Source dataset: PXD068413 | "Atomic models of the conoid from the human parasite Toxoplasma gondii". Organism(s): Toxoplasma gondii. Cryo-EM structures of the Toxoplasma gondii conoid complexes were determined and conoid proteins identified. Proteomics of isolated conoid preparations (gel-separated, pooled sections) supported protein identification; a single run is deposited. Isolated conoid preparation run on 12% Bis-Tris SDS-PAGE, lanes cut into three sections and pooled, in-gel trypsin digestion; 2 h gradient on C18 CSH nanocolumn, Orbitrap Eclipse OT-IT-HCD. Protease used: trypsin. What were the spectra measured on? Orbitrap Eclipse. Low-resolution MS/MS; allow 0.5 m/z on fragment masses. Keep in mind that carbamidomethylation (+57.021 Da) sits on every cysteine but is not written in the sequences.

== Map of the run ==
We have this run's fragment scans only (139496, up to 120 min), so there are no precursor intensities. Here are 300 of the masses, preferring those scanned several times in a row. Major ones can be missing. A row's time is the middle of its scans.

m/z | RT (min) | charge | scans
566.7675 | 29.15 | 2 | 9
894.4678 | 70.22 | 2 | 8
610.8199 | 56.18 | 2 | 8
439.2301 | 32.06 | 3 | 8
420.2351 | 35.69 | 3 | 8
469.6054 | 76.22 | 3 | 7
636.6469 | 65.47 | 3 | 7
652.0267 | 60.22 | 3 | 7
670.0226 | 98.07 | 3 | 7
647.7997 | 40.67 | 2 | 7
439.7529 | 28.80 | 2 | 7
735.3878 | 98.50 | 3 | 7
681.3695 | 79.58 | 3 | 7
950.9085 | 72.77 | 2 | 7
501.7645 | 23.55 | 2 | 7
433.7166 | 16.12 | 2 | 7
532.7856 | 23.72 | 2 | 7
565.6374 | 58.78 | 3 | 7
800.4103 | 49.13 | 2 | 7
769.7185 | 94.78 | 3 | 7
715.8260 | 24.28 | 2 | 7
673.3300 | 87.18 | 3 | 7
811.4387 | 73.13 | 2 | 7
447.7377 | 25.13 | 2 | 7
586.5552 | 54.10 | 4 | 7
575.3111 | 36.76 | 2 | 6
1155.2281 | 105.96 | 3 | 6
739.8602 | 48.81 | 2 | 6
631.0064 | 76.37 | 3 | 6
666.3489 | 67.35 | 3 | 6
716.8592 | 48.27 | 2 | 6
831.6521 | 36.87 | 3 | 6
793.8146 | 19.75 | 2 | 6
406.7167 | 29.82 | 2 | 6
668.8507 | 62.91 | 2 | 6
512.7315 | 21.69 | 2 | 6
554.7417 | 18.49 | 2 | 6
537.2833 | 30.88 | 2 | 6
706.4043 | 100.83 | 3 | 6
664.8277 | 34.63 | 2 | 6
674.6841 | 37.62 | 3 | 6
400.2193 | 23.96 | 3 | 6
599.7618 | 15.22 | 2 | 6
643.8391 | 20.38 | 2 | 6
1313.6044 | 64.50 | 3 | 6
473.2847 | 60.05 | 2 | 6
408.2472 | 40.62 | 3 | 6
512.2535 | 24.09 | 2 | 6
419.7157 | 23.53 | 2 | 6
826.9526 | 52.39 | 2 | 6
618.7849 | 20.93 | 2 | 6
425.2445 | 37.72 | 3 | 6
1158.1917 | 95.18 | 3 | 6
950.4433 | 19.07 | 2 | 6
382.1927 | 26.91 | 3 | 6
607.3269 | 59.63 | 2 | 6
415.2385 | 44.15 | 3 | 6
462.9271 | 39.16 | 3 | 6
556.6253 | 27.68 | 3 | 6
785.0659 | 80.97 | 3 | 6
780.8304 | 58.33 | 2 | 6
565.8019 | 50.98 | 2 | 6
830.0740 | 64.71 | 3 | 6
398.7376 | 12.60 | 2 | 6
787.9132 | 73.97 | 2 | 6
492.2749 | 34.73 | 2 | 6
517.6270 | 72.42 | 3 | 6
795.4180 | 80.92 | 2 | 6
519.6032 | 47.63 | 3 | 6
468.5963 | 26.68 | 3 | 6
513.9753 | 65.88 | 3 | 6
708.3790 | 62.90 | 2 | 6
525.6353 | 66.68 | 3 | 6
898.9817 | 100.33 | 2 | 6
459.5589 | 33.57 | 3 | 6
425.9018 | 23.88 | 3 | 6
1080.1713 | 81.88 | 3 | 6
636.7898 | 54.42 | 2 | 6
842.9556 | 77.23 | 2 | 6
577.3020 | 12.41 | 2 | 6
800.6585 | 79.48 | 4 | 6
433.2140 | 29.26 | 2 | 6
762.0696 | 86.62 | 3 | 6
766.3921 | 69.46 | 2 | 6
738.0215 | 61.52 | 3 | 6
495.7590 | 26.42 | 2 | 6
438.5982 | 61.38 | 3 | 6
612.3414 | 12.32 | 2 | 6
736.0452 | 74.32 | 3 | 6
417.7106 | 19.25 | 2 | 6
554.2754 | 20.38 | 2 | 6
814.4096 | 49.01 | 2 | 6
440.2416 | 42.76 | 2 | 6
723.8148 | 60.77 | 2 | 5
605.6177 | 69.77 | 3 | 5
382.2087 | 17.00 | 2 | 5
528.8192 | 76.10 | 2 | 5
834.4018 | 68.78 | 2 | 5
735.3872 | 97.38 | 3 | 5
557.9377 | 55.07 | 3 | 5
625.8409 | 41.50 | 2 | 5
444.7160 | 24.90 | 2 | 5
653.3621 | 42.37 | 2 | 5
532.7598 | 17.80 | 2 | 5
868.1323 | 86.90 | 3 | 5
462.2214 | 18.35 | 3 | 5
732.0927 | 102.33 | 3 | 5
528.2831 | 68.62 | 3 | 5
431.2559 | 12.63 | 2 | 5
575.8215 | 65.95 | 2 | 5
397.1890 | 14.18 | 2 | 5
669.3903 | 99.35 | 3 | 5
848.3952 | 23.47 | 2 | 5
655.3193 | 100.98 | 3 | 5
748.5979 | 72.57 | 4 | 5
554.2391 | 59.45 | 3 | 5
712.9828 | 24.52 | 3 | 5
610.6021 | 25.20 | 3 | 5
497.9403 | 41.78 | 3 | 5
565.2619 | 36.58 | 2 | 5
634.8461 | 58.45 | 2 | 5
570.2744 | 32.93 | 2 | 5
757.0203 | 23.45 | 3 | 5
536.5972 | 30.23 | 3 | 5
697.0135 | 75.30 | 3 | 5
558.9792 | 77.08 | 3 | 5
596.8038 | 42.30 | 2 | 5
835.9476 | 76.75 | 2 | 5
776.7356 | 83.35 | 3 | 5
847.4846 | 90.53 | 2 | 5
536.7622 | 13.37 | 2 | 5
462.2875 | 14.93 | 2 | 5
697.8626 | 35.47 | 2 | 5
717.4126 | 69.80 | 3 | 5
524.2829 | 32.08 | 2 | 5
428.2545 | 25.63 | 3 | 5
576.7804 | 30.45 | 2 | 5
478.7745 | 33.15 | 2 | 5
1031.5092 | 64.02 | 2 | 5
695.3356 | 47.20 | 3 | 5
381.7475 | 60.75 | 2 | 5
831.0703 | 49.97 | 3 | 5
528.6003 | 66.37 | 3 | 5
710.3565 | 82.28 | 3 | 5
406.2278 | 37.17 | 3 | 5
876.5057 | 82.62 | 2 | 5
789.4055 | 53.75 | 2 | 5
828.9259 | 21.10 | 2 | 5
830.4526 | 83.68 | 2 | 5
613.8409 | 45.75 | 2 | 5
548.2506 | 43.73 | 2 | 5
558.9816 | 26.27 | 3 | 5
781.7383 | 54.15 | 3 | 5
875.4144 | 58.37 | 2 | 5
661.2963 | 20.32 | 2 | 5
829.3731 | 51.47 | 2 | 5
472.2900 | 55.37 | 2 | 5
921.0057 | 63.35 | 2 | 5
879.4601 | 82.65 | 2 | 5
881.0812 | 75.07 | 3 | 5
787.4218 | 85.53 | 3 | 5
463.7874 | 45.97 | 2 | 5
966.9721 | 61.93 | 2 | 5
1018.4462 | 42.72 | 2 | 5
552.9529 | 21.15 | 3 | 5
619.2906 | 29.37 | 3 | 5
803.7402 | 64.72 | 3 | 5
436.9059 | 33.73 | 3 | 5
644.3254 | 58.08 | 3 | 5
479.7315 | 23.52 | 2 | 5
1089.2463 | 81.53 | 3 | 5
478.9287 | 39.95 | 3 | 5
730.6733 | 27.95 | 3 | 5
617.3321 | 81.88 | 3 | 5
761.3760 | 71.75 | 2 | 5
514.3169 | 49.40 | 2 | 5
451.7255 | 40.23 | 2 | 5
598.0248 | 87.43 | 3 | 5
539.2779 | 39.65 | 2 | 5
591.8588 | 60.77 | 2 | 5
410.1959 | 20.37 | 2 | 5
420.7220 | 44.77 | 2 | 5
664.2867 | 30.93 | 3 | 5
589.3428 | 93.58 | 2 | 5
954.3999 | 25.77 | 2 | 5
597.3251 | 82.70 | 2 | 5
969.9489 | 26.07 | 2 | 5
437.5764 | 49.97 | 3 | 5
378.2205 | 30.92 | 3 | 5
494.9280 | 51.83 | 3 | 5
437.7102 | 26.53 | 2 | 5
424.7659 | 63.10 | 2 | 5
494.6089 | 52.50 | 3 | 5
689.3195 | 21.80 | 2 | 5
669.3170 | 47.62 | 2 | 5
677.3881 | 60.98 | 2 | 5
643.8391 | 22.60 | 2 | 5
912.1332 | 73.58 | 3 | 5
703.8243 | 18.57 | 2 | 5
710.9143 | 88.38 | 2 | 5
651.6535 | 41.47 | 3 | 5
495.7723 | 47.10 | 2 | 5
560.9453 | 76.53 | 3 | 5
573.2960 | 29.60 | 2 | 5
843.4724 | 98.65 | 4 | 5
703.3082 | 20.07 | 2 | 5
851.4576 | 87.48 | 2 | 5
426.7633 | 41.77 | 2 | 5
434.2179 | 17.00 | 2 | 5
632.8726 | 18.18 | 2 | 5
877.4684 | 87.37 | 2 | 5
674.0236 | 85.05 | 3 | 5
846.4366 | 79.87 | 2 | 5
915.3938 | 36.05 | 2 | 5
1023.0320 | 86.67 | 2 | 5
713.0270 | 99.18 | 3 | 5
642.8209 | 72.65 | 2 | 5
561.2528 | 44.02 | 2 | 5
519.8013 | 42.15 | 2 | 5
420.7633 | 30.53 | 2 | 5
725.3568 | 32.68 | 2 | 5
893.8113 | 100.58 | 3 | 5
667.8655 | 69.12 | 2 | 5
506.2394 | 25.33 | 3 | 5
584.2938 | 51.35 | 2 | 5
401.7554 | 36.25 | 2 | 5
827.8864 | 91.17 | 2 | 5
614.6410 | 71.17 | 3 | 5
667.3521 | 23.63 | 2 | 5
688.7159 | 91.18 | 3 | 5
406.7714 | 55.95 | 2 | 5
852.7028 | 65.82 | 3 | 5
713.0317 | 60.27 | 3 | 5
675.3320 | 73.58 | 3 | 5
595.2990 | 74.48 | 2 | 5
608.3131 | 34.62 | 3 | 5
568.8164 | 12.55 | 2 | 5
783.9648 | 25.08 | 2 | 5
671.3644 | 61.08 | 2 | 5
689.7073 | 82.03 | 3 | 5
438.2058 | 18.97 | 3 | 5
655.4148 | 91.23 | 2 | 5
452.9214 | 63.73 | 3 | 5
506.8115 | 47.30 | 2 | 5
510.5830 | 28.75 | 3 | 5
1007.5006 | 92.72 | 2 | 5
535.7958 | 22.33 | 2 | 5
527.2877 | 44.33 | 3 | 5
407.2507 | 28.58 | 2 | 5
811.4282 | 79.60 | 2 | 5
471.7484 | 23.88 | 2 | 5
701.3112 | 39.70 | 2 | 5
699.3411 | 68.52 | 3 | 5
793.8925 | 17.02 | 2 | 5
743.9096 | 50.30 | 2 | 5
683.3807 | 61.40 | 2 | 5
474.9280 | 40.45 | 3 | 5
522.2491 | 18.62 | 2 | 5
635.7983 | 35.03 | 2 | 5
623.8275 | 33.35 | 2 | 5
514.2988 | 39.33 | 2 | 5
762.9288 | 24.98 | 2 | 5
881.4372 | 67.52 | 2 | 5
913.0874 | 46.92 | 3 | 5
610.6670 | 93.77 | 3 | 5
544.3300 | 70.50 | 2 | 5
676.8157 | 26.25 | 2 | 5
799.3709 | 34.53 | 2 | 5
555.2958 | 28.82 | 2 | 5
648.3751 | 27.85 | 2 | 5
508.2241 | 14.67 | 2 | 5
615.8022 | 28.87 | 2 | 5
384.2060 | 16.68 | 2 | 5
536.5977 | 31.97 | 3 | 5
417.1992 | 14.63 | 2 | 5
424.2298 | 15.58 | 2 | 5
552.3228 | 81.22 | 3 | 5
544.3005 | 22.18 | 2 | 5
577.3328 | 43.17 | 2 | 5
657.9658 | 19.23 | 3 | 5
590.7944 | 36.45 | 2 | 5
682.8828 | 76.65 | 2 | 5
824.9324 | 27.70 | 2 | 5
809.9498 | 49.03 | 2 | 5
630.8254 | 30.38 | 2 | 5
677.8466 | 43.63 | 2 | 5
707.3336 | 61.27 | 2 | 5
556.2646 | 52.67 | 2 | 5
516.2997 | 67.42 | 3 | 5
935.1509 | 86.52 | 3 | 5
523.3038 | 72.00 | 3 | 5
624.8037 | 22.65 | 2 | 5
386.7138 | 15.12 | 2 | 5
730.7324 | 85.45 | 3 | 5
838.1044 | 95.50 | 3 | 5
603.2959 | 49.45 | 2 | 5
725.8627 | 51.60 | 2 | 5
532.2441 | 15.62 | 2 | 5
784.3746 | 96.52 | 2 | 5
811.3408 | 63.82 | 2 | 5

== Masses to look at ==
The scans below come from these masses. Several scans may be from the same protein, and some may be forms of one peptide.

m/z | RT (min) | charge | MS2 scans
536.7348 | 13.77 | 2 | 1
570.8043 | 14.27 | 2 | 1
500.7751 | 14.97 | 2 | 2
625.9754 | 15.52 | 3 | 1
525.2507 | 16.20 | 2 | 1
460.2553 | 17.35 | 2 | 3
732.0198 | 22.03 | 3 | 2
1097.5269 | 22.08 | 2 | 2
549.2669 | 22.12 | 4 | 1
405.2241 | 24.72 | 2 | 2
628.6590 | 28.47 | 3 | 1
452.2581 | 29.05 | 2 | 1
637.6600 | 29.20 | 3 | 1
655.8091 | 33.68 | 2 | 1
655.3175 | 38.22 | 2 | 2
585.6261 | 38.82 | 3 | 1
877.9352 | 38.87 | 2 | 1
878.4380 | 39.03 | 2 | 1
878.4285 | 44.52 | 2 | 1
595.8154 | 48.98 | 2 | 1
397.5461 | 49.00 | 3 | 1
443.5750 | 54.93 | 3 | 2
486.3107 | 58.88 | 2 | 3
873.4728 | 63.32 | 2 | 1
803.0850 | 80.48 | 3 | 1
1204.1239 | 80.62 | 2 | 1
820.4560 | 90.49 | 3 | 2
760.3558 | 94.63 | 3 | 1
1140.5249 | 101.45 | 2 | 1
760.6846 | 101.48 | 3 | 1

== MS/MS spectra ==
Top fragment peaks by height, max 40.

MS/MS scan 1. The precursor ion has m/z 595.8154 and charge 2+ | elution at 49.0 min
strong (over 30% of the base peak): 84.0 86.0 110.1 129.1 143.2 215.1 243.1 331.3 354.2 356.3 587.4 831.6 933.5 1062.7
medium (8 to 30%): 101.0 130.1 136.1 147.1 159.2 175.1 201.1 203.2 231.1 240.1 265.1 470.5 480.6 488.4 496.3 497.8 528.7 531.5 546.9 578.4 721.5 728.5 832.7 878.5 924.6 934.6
Fragment assignments:
ion	m/z
y1	147.1
y5	721.5
y7	933.5
y8	1062.7
b4	470.5
y1-H2O	129.1
b2-H2O	240.1
b3-NH3	354.2
b6-NH3	728.5
a1	101.0
imm(L/I)	86.0
imm(W)	159.2
y7 isotope	934.6
Plausible peptides: {"KELVDCLWK": "98%"}

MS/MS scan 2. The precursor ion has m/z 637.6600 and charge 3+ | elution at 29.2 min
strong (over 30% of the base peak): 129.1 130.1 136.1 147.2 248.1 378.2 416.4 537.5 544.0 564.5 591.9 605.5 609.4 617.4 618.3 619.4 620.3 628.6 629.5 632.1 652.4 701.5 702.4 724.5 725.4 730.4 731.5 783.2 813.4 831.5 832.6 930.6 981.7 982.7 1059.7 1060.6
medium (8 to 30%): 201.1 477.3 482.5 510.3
Fragment assignments:
ion	m/z
y1	147.2
y2	248.1
y4	510.3
y5	609.4
y6	724.5
y8	981.7
b5	617.4
b6	730.4
b7	831.5
b7(2+)	416.4
b8	930.6
b9	1059.7
b12(2+)	701.5
b13(2+)	783.2
y8-H2O(2+)	482.5
parent-H2O(3+)	632.1
imm(Y)	136.1
b5 isotope	618.3
y6 isotope	725.4
b6 isotope	731.5
y8 isotope	982.7
Plausible peptides: {"RCENGLTVEKDVYVTK": "99%"}

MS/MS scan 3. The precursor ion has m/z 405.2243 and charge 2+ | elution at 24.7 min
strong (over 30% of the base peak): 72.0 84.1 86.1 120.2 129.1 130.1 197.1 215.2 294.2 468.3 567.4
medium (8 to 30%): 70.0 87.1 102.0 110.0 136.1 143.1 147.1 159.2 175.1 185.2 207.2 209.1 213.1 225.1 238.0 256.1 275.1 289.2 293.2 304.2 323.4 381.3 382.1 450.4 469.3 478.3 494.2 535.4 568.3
Fragment assignments:
ion	m/z
y1	147.1
y2	294.2
y3	381.3
y4	468.3
y5	567.4
y1-H2O	129.1
b2-H2O	225.1
a1	102.0
a2	215.2
imm(V)	72.0
imm(L/I)	86.1
imm(F)	120.2
y4 isotope	469.3
y5 isotope	568.3
Plausible peptides: {"EIVSSFK": "99%"}

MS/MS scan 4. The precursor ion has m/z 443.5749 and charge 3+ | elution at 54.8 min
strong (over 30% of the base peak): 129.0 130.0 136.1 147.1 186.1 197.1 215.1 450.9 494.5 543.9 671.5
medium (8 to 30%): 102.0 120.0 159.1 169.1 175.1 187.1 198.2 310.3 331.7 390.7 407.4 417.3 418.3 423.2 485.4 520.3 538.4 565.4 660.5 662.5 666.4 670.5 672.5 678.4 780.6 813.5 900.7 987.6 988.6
Compared with scan 3, this peptide measures about 519.27 Da heavier. Recurring here: that scan's y1. Shifted by that mass: scan 3's y2 to 813.5 (y6 here), y3 to 900.7 (y7 here), y4 to 987.6 (y8 here).
Fragment assignments:
ion	m/z
y1	147.1
y2	310.3
y3	423.2
y4	538.4
y5	666.4
y6	813.5
y6(2+)	407.4
y7	900.7
y7(2+)	450.9
y8	987.6
y8(2+)	494.5
y9(2+)	543.9
y4-H2O	520.3
y8-H2O(2+)	485.4
a1	102.0
a2	215.1
imm(F)	120.0
imm(Y)	136.1
y8 isotope	988.6
Plausible peptides: {"EIVSSFKDLYK": "99%"}

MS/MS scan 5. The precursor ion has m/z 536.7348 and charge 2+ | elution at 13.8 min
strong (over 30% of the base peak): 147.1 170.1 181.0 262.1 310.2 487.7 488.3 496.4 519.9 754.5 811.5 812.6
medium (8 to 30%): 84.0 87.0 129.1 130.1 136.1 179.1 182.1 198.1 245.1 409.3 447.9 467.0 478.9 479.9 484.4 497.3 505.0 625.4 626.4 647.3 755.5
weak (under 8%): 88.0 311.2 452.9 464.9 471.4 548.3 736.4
Fragment assignments:
ion	m/z
y1	147.1
y2	310.2
y3	409.3
y4	496.4
y5	625.4
y6	754.5
y7	811.5
b2	262.1
y1-H2O	129.1
y6-H2O	736.4
b2-NH3	245.1
b6-NH3	647.3
a1	87.0
imm(Y)	136.1
y4 isotope	497.3
y5 isotope	626.4
y6 isotope	755.5
y7 isotope	812.6
Plausible peptides: {"NM[Oxidation]GEESVYK": "99%"}

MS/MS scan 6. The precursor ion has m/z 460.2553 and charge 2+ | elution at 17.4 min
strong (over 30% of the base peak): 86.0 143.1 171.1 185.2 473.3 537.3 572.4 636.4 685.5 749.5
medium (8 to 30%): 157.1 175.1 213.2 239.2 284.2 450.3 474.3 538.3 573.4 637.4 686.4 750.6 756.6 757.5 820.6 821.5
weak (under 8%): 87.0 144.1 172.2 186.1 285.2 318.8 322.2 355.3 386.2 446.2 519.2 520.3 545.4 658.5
Fragment assignments:
ion	m/z
y1	175.1
y2	322.2
y3	450.3
y4	537.3
y5	636.4
y5(2+)	318.8
y6	749.5
y7	820.6
b2	171.1
b3	284.2
y1-H2O	157.1
y4-H2O	519.2
y4-NH3	520.3
a2	143.1
a4	355.3
imm(L/I)	86.0
y4 isotope	538.3
y5 isotope	637.4
y6 isotope	750.6
y7 isotope	821.5
Plausible peptides: {"VALVSQM[Oxidation]R": "99%"}

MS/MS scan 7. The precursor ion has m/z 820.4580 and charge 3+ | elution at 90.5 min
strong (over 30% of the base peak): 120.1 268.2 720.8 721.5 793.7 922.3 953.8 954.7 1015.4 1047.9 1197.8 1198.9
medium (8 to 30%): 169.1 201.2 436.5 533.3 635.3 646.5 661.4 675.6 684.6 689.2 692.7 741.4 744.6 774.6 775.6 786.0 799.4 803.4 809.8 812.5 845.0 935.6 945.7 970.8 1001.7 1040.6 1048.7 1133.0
Fragment assignments:
ion	m/z
y5	661.4
y6	774.6
y8	1001.7
y10	1197.8
y14(2+)	803.4
y17(2+)	953.8
b3	268.2
b16(2+)	793.7
b15-H2O(2+)	720.8
a2	169.1
imm(F)	120.1
y10 isotope	1198.9
Plausible peptides: {"VPAVSVPM[Oxidation]GAHSLPVQVLPFLER": "90%"}

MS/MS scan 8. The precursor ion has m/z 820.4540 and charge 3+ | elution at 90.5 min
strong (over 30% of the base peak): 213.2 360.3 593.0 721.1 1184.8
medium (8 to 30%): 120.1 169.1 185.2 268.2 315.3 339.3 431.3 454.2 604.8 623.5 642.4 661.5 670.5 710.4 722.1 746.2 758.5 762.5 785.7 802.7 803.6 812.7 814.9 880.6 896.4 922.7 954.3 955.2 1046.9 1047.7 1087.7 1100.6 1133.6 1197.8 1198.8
Same precursor as scan 7 and at about the same time. The peaks in common include that scan's b3, y5, y10, y14(2+) and y17(2+).
Fragment assignments:
ion	m/z
y5	661.5
y9	1100.6
y10	1197.8
y14(2+)	803.6
y17(2+)	954.3
y19(2+)	1046.9
b3	268.2
b5	454.2
y20-H2O(2+)	1087.7
b15-H2O(2+)	721.1
a2	169.1
a4	339.3
imm(F)	120.1
y10 isotope	1198.8
Plausible peptides: {"VPAVSVPM[Oxidation]GAHSLPVQVLPFLER": "90%"}

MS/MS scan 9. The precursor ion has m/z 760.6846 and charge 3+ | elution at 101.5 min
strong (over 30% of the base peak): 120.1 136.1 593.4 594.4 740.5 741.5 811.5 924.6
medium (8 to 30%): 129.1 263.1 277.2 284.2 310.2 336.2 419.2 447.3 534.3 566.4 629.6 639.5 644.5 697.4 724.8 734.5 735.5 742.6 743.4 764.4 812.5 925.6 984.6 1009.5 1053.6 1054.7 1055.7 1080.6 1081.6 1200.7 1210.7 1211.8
Fragment assignments:
ion	m/z
y2	310.2
y5	593.4
y6	740.5
y7	811.5
y8	924.6
y9	1053.6
y10	1200.7
b3	336.2
b9	1009.5
b10	1080.6
y1-H2O	129.1
b4-H2O	419.2
b5-H2O	534.3
b7-H2O	764.4
imm(F)	120.1
imm(Y)	136.1
y6 isotope	741.5
y7 isotope	812.5
y8 isotope	925.6
b10 isotope	1081.6
Plausible peptides: {"N[Deamidated]GYTDTEINAFEIAFPADYK": "95%"}

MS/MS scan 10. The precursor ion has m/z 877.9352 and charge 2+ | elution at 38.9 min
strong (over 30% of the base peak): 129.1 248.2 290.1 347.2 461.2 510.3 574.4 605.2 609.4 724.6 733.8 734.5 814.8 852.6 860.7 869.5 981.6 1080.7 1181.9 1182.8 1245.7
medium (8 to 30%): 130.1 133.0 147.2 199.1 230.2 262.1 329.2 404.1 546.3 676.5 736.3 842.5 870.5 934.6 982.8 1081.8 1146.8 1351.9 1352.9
Compared with scan 2, the neutral mass is about 156.10 Da lighter. Recurring here: that scan's y1, y2, y4, y5, y6 and y8. Moved by the same mass: that scan's b5 to 461.2 (b4 here), b6 to 574.4 (b5 here).
Fragment assignments:
ion	m/z
y1	147.2
y2	248.2
y3	347.2
y4	510.3
y5	609.4
y6	724.6
y7	852.6
y8	981.6
y9	1080.7
y10	1181.9
y12	1351.9
y12(2+)	676.5
y13(2+)	733.8
b2	290.1
b3	404.1
b4	461.2
b5	574.4
b10	1146.8
b11	1245.7
y1-H2O	129.1
y2-H2O	230.2
y3-H2O	329.2
a1	133.0
a2	262.1
a5	546.3
y8 isotope	982.8
y9 isotope	1081.8
y10 isotope	1182.8
Plausible peptides: {"CENGLTVEKDVYVTK": "99%"}

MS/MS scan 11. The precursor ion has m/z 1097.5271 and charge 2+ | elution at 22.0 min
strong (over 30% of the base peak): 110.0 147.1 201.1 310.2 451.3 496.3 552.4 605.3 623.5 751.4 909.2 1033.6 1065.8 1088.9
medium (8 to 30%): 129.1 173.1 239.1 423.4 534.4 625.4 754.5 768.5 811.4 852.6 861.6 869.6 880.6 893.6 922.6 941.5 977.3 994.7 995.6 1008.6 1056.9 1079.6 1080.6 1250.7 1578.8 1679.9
Against scan 5, this peptide measures about 1121.58 Da heavier. Recurring here: scan 5's y1, y2, y4, y5, y6 and y7.
Fragment assignments:
ion	m/z
y1	147.1
y2	310.2
y4	496.3
y5	625.4
y6	754.5
y7	811.4
b2	201.1
b4	451.3
b5	552.4
b6	623.5
b7	751.4
b8	880.6
b9	994.7
b16(2+)	893.6
y1-H2O	129.1
b5-H2O	534.4
b6-H2O	605.3
a2	173.1
a4	423.4
a8	852.6
parent-H2O(2+)	1088.9
imm(H)	110.0
Plausible peptides: {"SLIHTAQENKNM[Oxidation]GEESVYK": "99%"}

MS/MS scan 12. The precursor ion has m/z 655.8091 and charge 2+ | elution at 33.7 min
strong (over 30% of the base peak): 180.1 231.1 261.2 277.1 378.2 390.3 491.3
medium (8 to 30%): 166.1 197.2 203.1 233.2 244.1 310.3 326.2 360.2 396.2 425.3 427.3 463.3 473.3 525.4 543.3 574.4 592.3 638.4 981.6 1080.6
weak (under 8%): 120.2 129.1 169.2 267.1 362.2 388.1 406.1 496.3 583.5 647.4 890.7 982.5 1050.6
Fragment assignments:
ion	m/z
y2	310.3
y3	425.3
y4	496.3
y8	981.6
y8(2+)	491.3
y9	1080.6
b2	231.1
b5	574.4
y1-H2O	129.1
y5-NH3	592.3
a2	203.1
y8 isotope	982.5
Plausible peptides: {"TEVEDQIAN[Deamidated]YK": "95%"}

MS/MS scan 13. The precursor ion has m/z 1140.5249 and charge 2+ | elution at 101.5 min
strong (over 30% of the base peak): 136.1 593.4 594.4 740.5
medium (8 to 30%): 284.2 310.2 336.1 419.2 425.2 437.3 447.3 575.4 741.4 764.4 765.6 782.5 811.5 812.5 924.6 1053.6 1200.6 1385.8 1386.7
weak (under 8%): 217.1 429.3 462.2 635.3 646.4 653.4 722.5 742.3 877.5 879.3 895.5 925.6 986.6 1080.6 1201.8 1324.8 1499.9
The same neutral mass as scan 9, at another charge and at about the same time. Shared peaks include scan 9's b10, y2, y5, y6, y7, y8, y9 and y10.
Fragment assignments:
ion	m/z
y2	310.2
y3	425.2
y5	593.4
y6	740.5
y7	811.5
y8	924.6
y9	1053.6
y10	1200.6
y12	1385.8
b3	336.1
b4	437.3
b6	653.4
b7	782.5
b8	895.5
b10	1080.6
y5-H2O	575.4
y6-H2O	722.5
b4-H2O	419.2
b6-H2O	635.3
b7-H2O	764.4
b8-H2O	877.5
imm(Y)	136.1
y5 isotope	594.4
y6 isotope	741.4
y7 isotope	812.5
y8 isotope	925.6
y10 isotope	1201.8
y12 isotope	1386.7
Plausible peptides: {"N[Deamidated]GYTDTEINAFEIAFPADYK": "98%"}

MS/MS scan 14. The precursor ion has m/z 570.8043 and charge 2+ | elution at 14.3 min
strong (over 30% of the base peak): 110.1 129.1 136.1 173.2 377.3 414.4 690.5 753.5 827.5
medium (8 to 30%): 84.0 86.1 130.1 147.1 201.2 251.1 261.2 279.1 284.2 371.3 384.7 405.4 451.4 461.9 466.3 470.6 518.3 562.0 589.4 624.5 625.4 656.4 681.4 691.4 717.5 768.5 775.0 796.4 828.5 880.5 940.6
Against scan 11, this peptide measures about 1053.45 Da lighter. The peaks in common include that scan's b2, b4, b8 and y1.
Fragment assignments:
ion	m/z
y1	147.1
y2	261.2
y4	518.3
y5	589.4
y6	690.5
y7	827.5
y7(2+)	414.4
y8	940.6
b2	201.2
b4	451.4
b8	880.5
y1-H2O	129.1
y7-H2O(2+)	405.4
y8-H2O(2+)	461.9
a2	173.2
parent-H2O(2+)	562.0
imm(L/I)	86.1
imm(H)	110.1
y6 isotope	691.4
y7 isotope	828.5
Plausible peptides: {"SLIHTAQENK": "99%"}

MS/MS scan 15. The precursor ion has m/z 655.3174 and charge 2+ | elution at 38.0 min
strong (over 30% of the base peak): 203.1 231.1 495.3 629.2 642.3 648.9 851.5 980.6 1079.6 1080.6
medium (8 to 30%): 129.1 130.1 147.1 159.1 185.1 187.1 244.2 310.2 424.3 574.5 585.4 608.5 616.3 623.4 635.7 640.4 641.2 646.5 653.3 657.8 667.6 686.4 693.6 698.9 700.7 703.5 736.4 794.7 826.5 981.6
Fragment assignments:
ion	m/z
y1	147.1
y2	310.2
y3	424.3
y4	495.3
y5	608.5
y6	736.4
y7	851.5
y8	980.6
y9	1079.6
b2	231.1
y1-H2O	129.1
a2	203.1
parent-H2O(2+)	646.5
y8 isotope	981.6
y9 isotope	1080.6
Plausible peptides: {"TEVEDQIANYK": "99%"}

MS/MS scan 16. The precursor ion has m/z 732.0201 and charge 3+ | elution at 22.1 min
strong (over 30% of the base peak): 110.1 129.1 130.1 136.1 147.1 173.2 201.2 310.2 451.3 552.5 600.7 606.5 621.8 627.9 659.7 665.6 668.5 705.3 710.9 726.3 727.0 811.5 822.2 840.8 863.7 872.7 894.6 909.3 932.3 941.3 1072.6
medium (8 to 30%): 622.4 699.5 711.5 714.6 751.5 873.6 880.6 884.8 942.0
Same neutral mass as scan 11, in a different charge state and at about the same time. Recurring here: that scan's b2, b4, b5, b7, b8, y1, y2 and y7.
Fragment assignments:
ion	m/z
y1	147.1
y2	310.2
y7	811.5
y9	1072.6
y10(2+)	600.7
y14(2+)	822.2
y15(2+)	872.7
y16(2+)	941.3
y16(3+)	627.9
y17(3+)	665.6
b2	201.2
b4	451.3
b5	552.5
b7	751.5
b8	880.6
y1-H2O	129.1
a2	173.2
b16-H2O(2+) or b16-NH3(2+)	884.8
parent-H2O(3+)	726.3
imm(H)	110.1
imm(Y)	136.1
Plausible peptides: {"SLIHTAQENKNM[Oxidation]GEESVYK": "99%"}

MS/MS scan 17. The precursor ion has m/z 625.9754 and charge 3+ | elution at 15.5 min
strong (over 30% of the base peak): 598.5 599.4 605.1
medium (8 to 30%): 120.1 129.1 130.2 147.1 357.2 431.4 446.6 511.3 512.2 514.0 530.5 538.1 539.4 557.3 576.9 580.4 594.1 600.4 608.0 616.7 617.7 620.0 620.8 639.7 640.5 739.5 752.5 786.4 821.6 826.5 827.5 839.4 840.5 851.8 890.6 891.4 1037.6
Fragment assignments:
ion	m/z
y1	147.1
y5	599.4
y8	890.6
y9	1037.6
b3	357.2
b5	511.3
b6	598.5
b8	752.5
b9	839.4
b6-H2O	580.4
b13(2+) or y12(2+)	639.7
parent-H2O(3+)	620.0
imm(F)	120.1
y5 isotope	600.4
b9 isotope	840.5
Plausible peptides: {"RAEPGSPGSFSGM[Oxidation]RPQAK": "90%"}

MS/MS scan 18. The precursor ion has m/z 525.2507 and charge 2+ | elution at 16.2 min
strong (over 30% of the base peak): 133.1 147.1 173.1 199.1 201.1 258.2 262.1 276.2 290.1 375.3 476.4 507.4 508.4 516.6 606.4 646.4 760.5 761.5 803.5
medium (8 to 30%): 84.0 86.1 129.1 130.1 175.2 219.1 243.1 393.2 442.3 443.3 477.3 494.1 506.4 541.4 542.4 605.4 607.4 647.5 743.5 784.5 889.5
Against scan 10, this peptide measures about 705.37 Da lighter. Recurring here: that scan's b2 and y1. Shifted by that mass: that scan's y8 to 276.2 (y2 here), y9 to 375.3 (y3 here), y10 to 476.4 (y4 here), y12 to 646.4 (y6 here).
Fragment assignments:
ion	m/z
y1	147.1
y2	276.2
y3	375.3
y4	476.4
y6	646.4
y7	760.5
y8	889.5
b2	290.1
y1-H2O	129.1
y7-NH3	743.5
a1	133.1
a2	262.1
parent-H2O(2+)	516.6
imm(L/I)	86.1
y4 isotope	477.3
y6 isotope	647.5
y7 isotope	761.5
Plausible peptides: {"CENGLTVEK": "99%"}

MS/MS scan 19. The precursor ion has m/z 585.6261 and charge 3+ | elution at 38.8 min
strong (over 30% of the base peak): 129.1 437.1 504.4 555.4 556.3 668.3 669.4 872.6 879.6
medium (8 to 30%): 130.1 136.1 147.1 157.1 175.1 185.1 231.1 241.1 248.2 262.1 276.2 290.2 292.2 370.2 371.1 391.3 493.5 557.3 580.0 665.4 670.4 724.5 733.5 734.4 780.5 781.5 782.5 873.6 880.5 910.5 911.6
Same neutral mass as scan 10, at another charge and at about the same time. The peaks in common include scan 10's b2, y1, y2, y6 and y13(2+).
Fragment assignments:
ion	m/z
y1	147.1
y2	248.2
y6	724.5
y13(2+)	733.5
b2	290.2
y1-H2O	129.1
a2	262.1
y2-NH3 or b4(2+)	231.1
parent-H2O(3+)	580.0
imm(Y)	136.1
Plausible peptides: {"CENGLTVEKDVYVTK": "90%"}

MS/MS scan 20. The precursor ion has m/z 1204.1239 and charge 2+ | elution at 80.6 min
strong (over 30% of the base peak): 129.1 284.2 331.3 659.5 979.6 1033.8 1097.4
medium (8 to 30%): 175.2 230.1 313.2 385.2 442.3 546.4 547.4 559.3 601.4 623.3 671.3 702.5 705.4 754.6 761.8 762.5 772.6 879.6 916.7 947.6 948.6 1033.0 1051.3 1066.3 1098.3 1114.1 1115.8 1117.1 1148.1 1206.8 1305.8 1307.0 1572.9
Fragment assignments:
ion	m/z
y3	331.3
y5	546.4
y6	659.5
y7	772.6
y10	1115.8
y18(2+)	1033.0
y19(2+)	1097.4
y1-H2O	129.1
y3-H2O	313.2
y4-NH3	442.3
y7-H2O	754.6
Plausible peptides: {"ITKPWTTDTTFDDIILSQPSK": "90%"}

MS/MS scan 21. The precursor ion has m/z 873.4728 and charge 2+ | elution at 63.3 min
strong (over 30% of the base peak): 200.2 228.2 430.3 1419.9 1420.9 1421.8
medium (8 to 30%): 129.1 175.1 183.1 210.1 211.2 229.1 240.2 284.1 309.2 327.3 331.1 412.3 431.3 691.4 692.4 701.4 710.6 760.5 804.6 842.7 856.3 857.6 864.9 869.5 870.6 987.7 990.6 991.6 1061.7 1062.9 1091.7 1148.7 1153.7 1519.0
Fragment assignments:
ion	m/z
y1	175.1
y7	691.4
y8	804.6
y10	990.6
y11	1061.7
y12	1148.7
y15	1419.9
y15(2+)	710.6
y16	1519.0
b2	228.2
b3	327.3
y15-H2O(2+)	701.4
b2-H2O	210.1
b3-H2O	309.2
a2	200.2
y7 isotope	692.4
y15 isotope	1420.9
Plausible peptides: {"QVVPSSSASVLGTSLTGR": "90%"}

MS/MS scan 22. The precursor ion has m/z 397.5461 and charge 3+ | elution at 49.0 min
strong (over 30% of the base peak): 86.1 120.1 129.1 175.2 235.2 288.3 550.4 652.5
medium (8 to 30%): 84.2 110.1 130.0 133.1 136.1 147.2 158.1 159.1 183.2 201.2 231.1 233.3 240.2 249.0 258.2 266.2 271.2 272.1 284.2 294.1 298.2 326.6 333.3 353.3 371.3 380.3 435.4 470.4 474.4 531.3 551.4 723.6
Fragment assignments:
ion	m/z
y1	147.2
y2	333.3
b2	258.2
b3	371.3
b4	470.4
y1-H2O	129.1
b2-H2O	240.2
b3-H2O	353.3
b5-H2O(2+)	284.2
imm(L/I)	86.1
imm(W)	159.1
Plausible peptides: {"KELVDCLWK": "99%"}

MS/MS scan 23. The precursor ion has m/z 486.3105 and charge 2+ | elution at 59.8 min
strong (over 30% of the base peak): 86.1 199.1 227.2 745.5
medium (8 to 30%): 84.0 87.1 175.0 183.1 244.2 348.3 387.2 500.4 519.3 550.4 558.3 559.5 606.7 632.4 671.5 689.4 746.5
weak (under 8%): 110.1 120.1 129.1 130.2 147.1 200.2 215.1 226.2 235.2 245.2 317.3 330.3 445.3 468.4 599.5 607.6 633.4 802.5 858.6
Fragment assignments:
ion	m/z
y1	147.1
y3	317.3
y5	519.3
y6	632.4
y7	745.5
y8	858.6
b2	227.2
y1-H2O	129.1
a2	199.1
y6 isotope	633.4
y7 isotope	746.5
Plausible peptides: {"IILLSDAVK": "99%"}

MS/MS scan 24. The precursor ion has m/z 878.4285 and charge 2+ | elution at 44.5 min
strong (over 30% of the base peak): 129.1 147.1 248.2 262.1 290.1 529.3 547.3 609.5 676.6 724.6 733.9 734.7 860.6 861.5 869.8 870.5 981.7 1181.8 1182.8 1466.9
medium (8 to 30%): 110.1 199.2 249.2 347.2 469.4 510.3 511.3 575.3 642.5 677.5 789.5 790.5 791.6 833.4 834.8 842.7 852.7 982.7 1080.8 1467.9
Against scan 19, this peptide measures about 0.99 Da heavier. Recurring here: that scan's b2, y1, y2, y6 and y13(2+).
Fragment assignments:
ion	m/z
y1	147.1
y2	248.2
y3	347.2
y4	510.3
y5	609.5
y6	724.6
y7	852.7
y8	981.7
y9	1080.8
y10	1181.8
y13	1466.9
y13(2+)	733.9
b2	290.1
b5	575.3
y1-H2O	129.1
y14-H2O(2+)	789.5
a2	262.1
a5	547.3
y12(2+) or b6	676.6
parent-H2O(2+)	869.8
y8 isotope	982.7
y10 isotope	1182.8
y13 isotope	1467.9
Plausible peptides: {"CEN[Deamidated]GLTVEKDVYVTK": "90%"}

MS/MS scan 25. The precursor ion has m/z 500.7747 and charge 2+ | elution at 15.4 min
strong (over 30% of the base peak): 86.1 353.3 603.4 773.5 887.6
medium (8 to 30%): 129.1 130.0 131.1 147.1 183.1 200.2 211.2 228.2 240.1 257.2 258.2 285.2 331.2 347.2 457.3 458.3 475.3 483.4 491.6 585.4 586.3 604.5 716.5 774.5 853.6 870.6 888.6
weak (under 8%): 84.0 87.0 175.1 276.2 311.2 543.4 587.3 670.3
Fragment assignments:
ion	m/z
y1	147.1
y2	276.2
y3	347.2
y4	475.3
y5	603.4
y6	716.5
y7	773.5
y8	887.6
b2	228.2
b3	285.2
y1-H2O	129.1
y2-H2O	258.2
y4-H2O	457.3
y4-NH3	458.3
y5-H2O	585.4
y5-NH3	586.3
y8-NH3	870.6
b2-NH3	211.2
a2	200.2
a3	257.2
y5-NH3 isotope	587.3
y5 isotope	604.5
y7 isotope	774.5
y8 isotope	888.6
Plausible peptides: {"LNGIQQAEK": "99%"}

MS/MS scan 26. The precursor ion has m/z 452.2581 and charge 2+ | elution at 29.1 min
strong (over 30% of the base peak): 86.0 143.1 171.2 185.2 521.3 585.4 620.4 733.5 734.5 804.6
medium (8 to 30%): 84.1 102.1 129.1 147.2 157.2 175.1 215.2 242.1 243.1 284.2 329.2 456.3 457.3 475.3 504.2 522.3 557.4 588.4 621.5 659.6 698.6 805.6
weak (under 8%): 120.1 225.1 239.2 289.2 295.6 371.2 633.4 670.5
Against scan 6, the neutral mass is about 15.99 Da lighter. Shared peaks include that scan's b2, b3 and y1. Shifted by that mass: that scan's y4 to 521.3, y5 to 620.4, y6 to 733.5, y7 to 804.6.
Fragment assignments:
ion	m/z
y1	175.1
y4	521.3
y5	620.4
y6	733.5
y7	804.6
b2	171.2
b3	284.2
y1-H2O	157.2
y2-NH3	289.2
a2	143.1
imm(L/I)	86.0
y4 isotope	522.3
y5 isotope	621.5
y6 isotope	734.5
y7 isotope	805.6
Plausible peptides: {"VALVSQMR": "99%"}

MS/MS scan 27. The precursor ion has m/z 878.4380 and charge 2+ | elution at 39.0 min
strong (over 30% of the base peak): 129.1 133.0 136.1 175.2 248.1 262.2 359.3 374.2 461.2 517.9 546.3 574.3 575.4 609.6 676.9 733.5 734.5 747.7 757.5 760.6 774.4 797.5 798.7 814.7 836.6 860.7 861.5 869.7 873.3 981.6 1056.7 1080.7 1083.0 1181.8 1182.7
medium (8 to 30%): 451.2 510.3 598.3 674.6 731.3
Fragment assignments:
ion	m/z
y2	248.1
y4	510.3
y5	609.6
y8	981.6
y9	1080.7
y10	1181.8
y13(2+)	733.5
b4	461.2
b5	574.3
b7	774.4
a1	133.0
a2	262.2
a5	546.3
imm(Y)	136.1
b5 isotope	575.4
y10 isotope	1182.7
Plausible peptides: {"CENGLTVEKDVYVTK picked at isotope +1": "99%"}

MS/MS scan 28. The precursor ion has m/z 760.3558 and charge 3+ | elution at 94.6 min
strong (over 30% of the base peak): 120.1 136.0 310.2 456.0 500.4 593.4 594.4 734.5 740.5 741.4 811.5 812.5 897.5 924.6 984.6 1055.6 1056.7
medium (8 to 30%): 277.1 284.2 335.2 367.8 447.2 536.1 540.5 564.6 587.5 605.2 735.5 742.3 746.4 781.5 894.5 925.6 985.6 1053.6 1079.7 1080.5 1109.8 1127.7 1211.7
Against scan 9, this peptide measures about 0.99 Da lighter. The peaks in common include scan 9's y2, y5, y6, y7, y8 and y9.
Fragment assignments:
ion	m/z
y2	310.2
y5	593.4
y6	740.5
y7	811.5
y8	924.6
y9	1053.6
b3	335.2
b7	781.5
b8	894.5
b10	1079.7
b10(2+)	540.5
imm(F)	120.1
imm(Y)	136.0
y5 isotope	594.4
y6 isotope	741.4
y7 isotope	812.5
y8 isotope	925.6
Plausible peptides: {"NGYTDTEINAFEIAFPADYK": "99%"}

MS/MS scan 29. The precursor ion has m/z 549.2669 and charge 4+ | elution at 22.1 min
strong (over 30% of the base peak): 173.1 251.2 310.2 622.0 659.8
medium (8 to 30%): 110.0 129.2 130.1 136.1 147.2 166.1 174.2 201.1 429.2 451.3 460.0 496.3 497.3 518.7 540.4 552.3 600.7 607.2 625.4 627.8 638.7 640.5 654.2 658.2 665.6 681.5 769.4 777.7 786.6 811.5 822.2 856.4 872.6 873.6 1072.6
Same neutral mass as scan 16, in a different charge state and at about the same time. The peaks in common include scan 16's y1, y2, y7, y9, y14(2+), y15(2+), y16(3+) and y17(3+).
Fragment assignments:
ion	m/z
y1	147.2
y2	310.2
y4	496.3
y5	625.4
y7	811.5
y9	1072.6
y11(2+)	658.2
y13(2+)	786.6
y14(2+)	822.2
y15(2+)	872.6
y16(3+)	627.8
y17(3+)	665.6
b2	201.1
b4	451.3
b5	552.3
y1-H2O	129.2
a2	173.1
imm(H)	110.0
imm(Y)	136.1
Plausible peptides: {"SLIHTAQENKNM[Oxidation]GEESVYK": "99%"}

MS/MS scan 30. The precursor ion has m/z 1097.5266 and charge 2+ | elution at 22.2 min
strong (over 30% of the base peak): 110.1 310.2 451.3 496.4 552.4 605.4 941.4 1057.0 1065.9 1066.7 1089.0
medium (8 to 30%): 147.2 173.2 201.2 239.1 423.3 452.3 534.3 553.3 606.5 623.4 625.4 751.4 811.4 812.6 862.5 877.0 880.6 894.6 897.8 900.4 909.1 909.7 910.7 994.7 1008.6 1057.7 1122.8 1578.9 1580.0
Same neutral mass as scan 29, at another charge and at about the same time. The peaks in common include scan 29's b2, b4, b5, y1, y2, y4, y5 and y7.
Fragment assignments:
ion	m/z
y1	147.2
y2	310.2
y4	496.4
y5	625.4
y7	811.4
y16(2+)	941.4
b2	201.2
b4	451.3
b5	552.4
b6	623.4
b7	751.4
b8	880.6
b9	994.7
b10	1122.8
b5-H2O	534.3
b6-H2O	605.4
b8-H2O	862.5
a2	173.2
a4	423.3
parent-H2O(2+)	1089.0
imm(H)	110.1
b4 isotope	452.3
b5 isotope	553.3
b6-H2O isotope	606.5
Plausible peptides: {"SLIHTAQENKNM[Oxidation]GEESVYK": "99%"}

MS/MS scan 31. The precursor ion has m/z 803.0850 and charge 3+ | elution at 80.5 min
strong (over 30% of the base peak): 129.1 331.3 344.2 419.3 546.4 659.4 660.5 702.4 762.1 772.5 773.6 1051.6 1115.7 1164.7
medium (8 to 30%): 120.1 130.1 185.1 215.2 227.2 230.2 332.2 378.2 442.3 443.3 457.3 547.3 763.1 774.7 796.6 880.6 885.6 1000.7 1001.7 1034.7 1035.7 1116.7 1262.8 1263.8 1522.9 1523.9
The same neutral mass as scan 20, in a different charge state and at about the same time. Shared peaks include scan 20's y3, y5, y6, y7 and y10.
Fragment assignments:
ion	m/z
y3	331.3
y4(2+)	230.2
y5	546.4
y6	659.4
y7	772.5
y8	885.6
y9	1000.7
y10	1115.7
y11	1262.8
b2	215.2
b13	1522.9
b13(2+)	762.1
y1-H2O	129.1
y4-NH3	442.3
imm(F)	120.1
y5 isotope	547.3
y6 isotope	660.5
y7 isotope	773.6
y9 isotope	1001.7
y10 isotope	1116.7
b13 isotope	1523.9
Plausible peptides: {"ITKPWTTDTTFDDIILSQPSK": "99%"}

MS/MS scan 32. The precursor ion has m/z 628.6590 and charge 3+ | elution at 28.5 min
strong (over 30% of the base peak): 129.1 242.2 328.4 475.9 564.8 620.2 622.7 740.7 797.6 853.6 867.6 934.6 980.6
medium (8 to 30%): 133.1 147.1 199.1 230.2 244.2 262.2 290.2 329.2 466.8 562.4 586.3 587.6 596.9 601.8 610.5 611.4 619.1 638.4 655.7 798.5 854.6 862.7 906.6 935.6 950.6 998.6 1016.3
Fragment assignments:
ion	m/z
y1	147.1
y5	638.4
y8	980.6
y11(2+)	655.7
y13(2+)	740.7
y14(2+)	797.6
b2	290.2
y1-H2O	129.1
b10-H2O(2+)	564.8
a1	133.1
a2	262.2
parent-H2O(3+)	622.7
Plausible peptides: {"CENGLTVEKDVYVTKK picked at isotope +1": "85%"}

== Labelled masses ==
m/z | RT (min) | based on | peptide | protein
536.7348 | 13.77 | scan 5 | NM[Oxidation]GEESVYK | Uncharacterized protein (A0A7J6K2Q4)
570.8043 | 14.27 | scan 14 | SLIHTAQENK | Uncharacterized protein (A0A7J6K2Q4)
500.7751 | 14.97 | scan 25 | LNGIQQAEK | Uncharacterized protein (A0A7J6K2Q4)
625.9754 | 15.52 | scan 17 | RAEPGSPGSFSGM[Oxidation]RPQAK | Acetyltransferase, GNAT family protein (S8FZH0)
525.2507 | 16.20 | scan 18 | CENGLTVEK | Uncharacterized protein (A0A7J6K2Q4)
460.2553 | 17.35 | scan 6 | VALVSQM[Oxidation]R | Uncharacterized protein (A0A7J6K2Q4)
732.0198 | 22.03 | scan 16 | SLIHTAQENKNM[Oxidation]GEESVYK | Uncharacterized protein (A0A7J6K2Q4)
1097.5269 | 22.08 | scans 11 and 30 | SLIHTAQENKNM[Oxidation]GEESVYK | Uncharacterized protein (A0A7J6K2Q4)
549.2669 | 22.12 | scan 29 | SLIHTAQENKNM[Oxidation]GEESVYK | Uncharacterized protein (A0A7J6K2Q4)
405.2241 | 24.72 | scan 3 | EIVSSFK | Uncharacterized protein (A0A7J6K2Q4)
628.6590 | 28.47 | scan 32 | CENGLTVEKDVYVTKK picked at isotope +1 | Uncharacterized protein (A0A7J6K2Q4)
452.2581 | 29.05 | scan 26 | VALVSQMR | Uncharacterized protein (A0A7J6K2Q4)
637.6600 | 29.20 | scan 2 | RCENGLTVEKDVYVTK | Uncharacterized protein (A0A7J6K2Q4)
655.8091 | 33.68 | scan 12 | TEVEDQIAN[Deamidated]YK | Uncharacterized protein (A0A7J6K2Q4)
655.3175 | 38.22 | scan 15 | TEVEDQIANYK | Uncharacterized protein (A0A7J6K2Q4)
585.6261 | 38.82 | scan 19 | CENGLTVEKDVYVTK | Uncharacterized protein (A0A7J6K2Q4)
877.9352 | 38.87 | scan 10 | CENGLTVEKDVYVTK | Uncharacterized protein (A0A7J6K2Q4)
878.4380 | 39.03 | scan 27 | CENGLTVEKDVYVTK picked at isotope +1 | Uncharacterized protein (A0A7J6K2Q4)
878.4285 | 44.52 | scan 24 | CEN[Deamidated]GLTVEKDVYVTK | Uncharacterized protein (A0A7J6K2Q4)
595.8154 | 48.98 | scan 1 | KELVDCLWK | Uncharacterized protein (A0A7J6K2Q4)
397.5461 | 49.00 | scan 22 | KELVDCLWK | Uncharacterized protein (A0A7J6K2Q4)
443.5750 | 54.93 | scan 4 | EIVSSFKDLYK | Uncharacterized protein (A0A7J6K2Q4)
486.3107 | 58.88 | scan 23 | IILLSDAVK | Acetyltransferase, GNAT family protein (S8FZH0)
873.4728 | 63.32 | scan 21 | QVVPSSSASVLGTSLTGR | WD domain, G-beta repeat-containing protein (S8EXK6)
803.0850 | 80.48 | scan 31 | ITKPWTTDTTFDDIILSQPSK | Uncharacterized protein (A0A7J6K2Q4)
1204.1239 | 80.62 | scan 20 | ITKPWTTDTTFDDIILSQPSK | Uncharacterized protein (A0A7J6K2Q4)
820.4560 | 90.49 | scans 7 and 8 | VPAVSVPM[Oxidation]GAHSLPVQVLPFLER | Helicase, putative (S8F7S3)
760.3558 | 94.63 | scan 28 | NGYTDTEINAFEIAFPADYK | Uncharacterized protein (A0A7J6K2Q4)
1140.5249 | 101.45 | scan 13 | N[Deamidated]GYTDTEINAFEIAFPADYK | Uncharacterized protein (A0A7J6K2Q4)
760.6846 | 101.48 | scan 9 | N[Deamidated]GYTDTEINAFEIAFPADYK | Uncharacterized protein (A0A7J6K2Q4)

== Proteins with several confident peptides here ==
- Scans 1, 2, 3, 4, 5, 6, 9, 10, 11, 12, 13, 14, 15, 16, 18, 19, 20, 22, 24, 25, 26, 27, 28, 29, 30, 31 and 32: 15 peptides of Uncharacterized protein (TGRH88_075660, A0A7J6K2Q4). These scans cover residues 102-122, 158-202, 302-320, 340-358, 369-377 and 390-400 of its 571 residues.
- Scans 17 and 23: 2 peptides of Acetyltransferase, GNAT family protein (TGME49_219250, S8FZH0). These scans cover residues 580-588 and 785-802 of its 823 residues.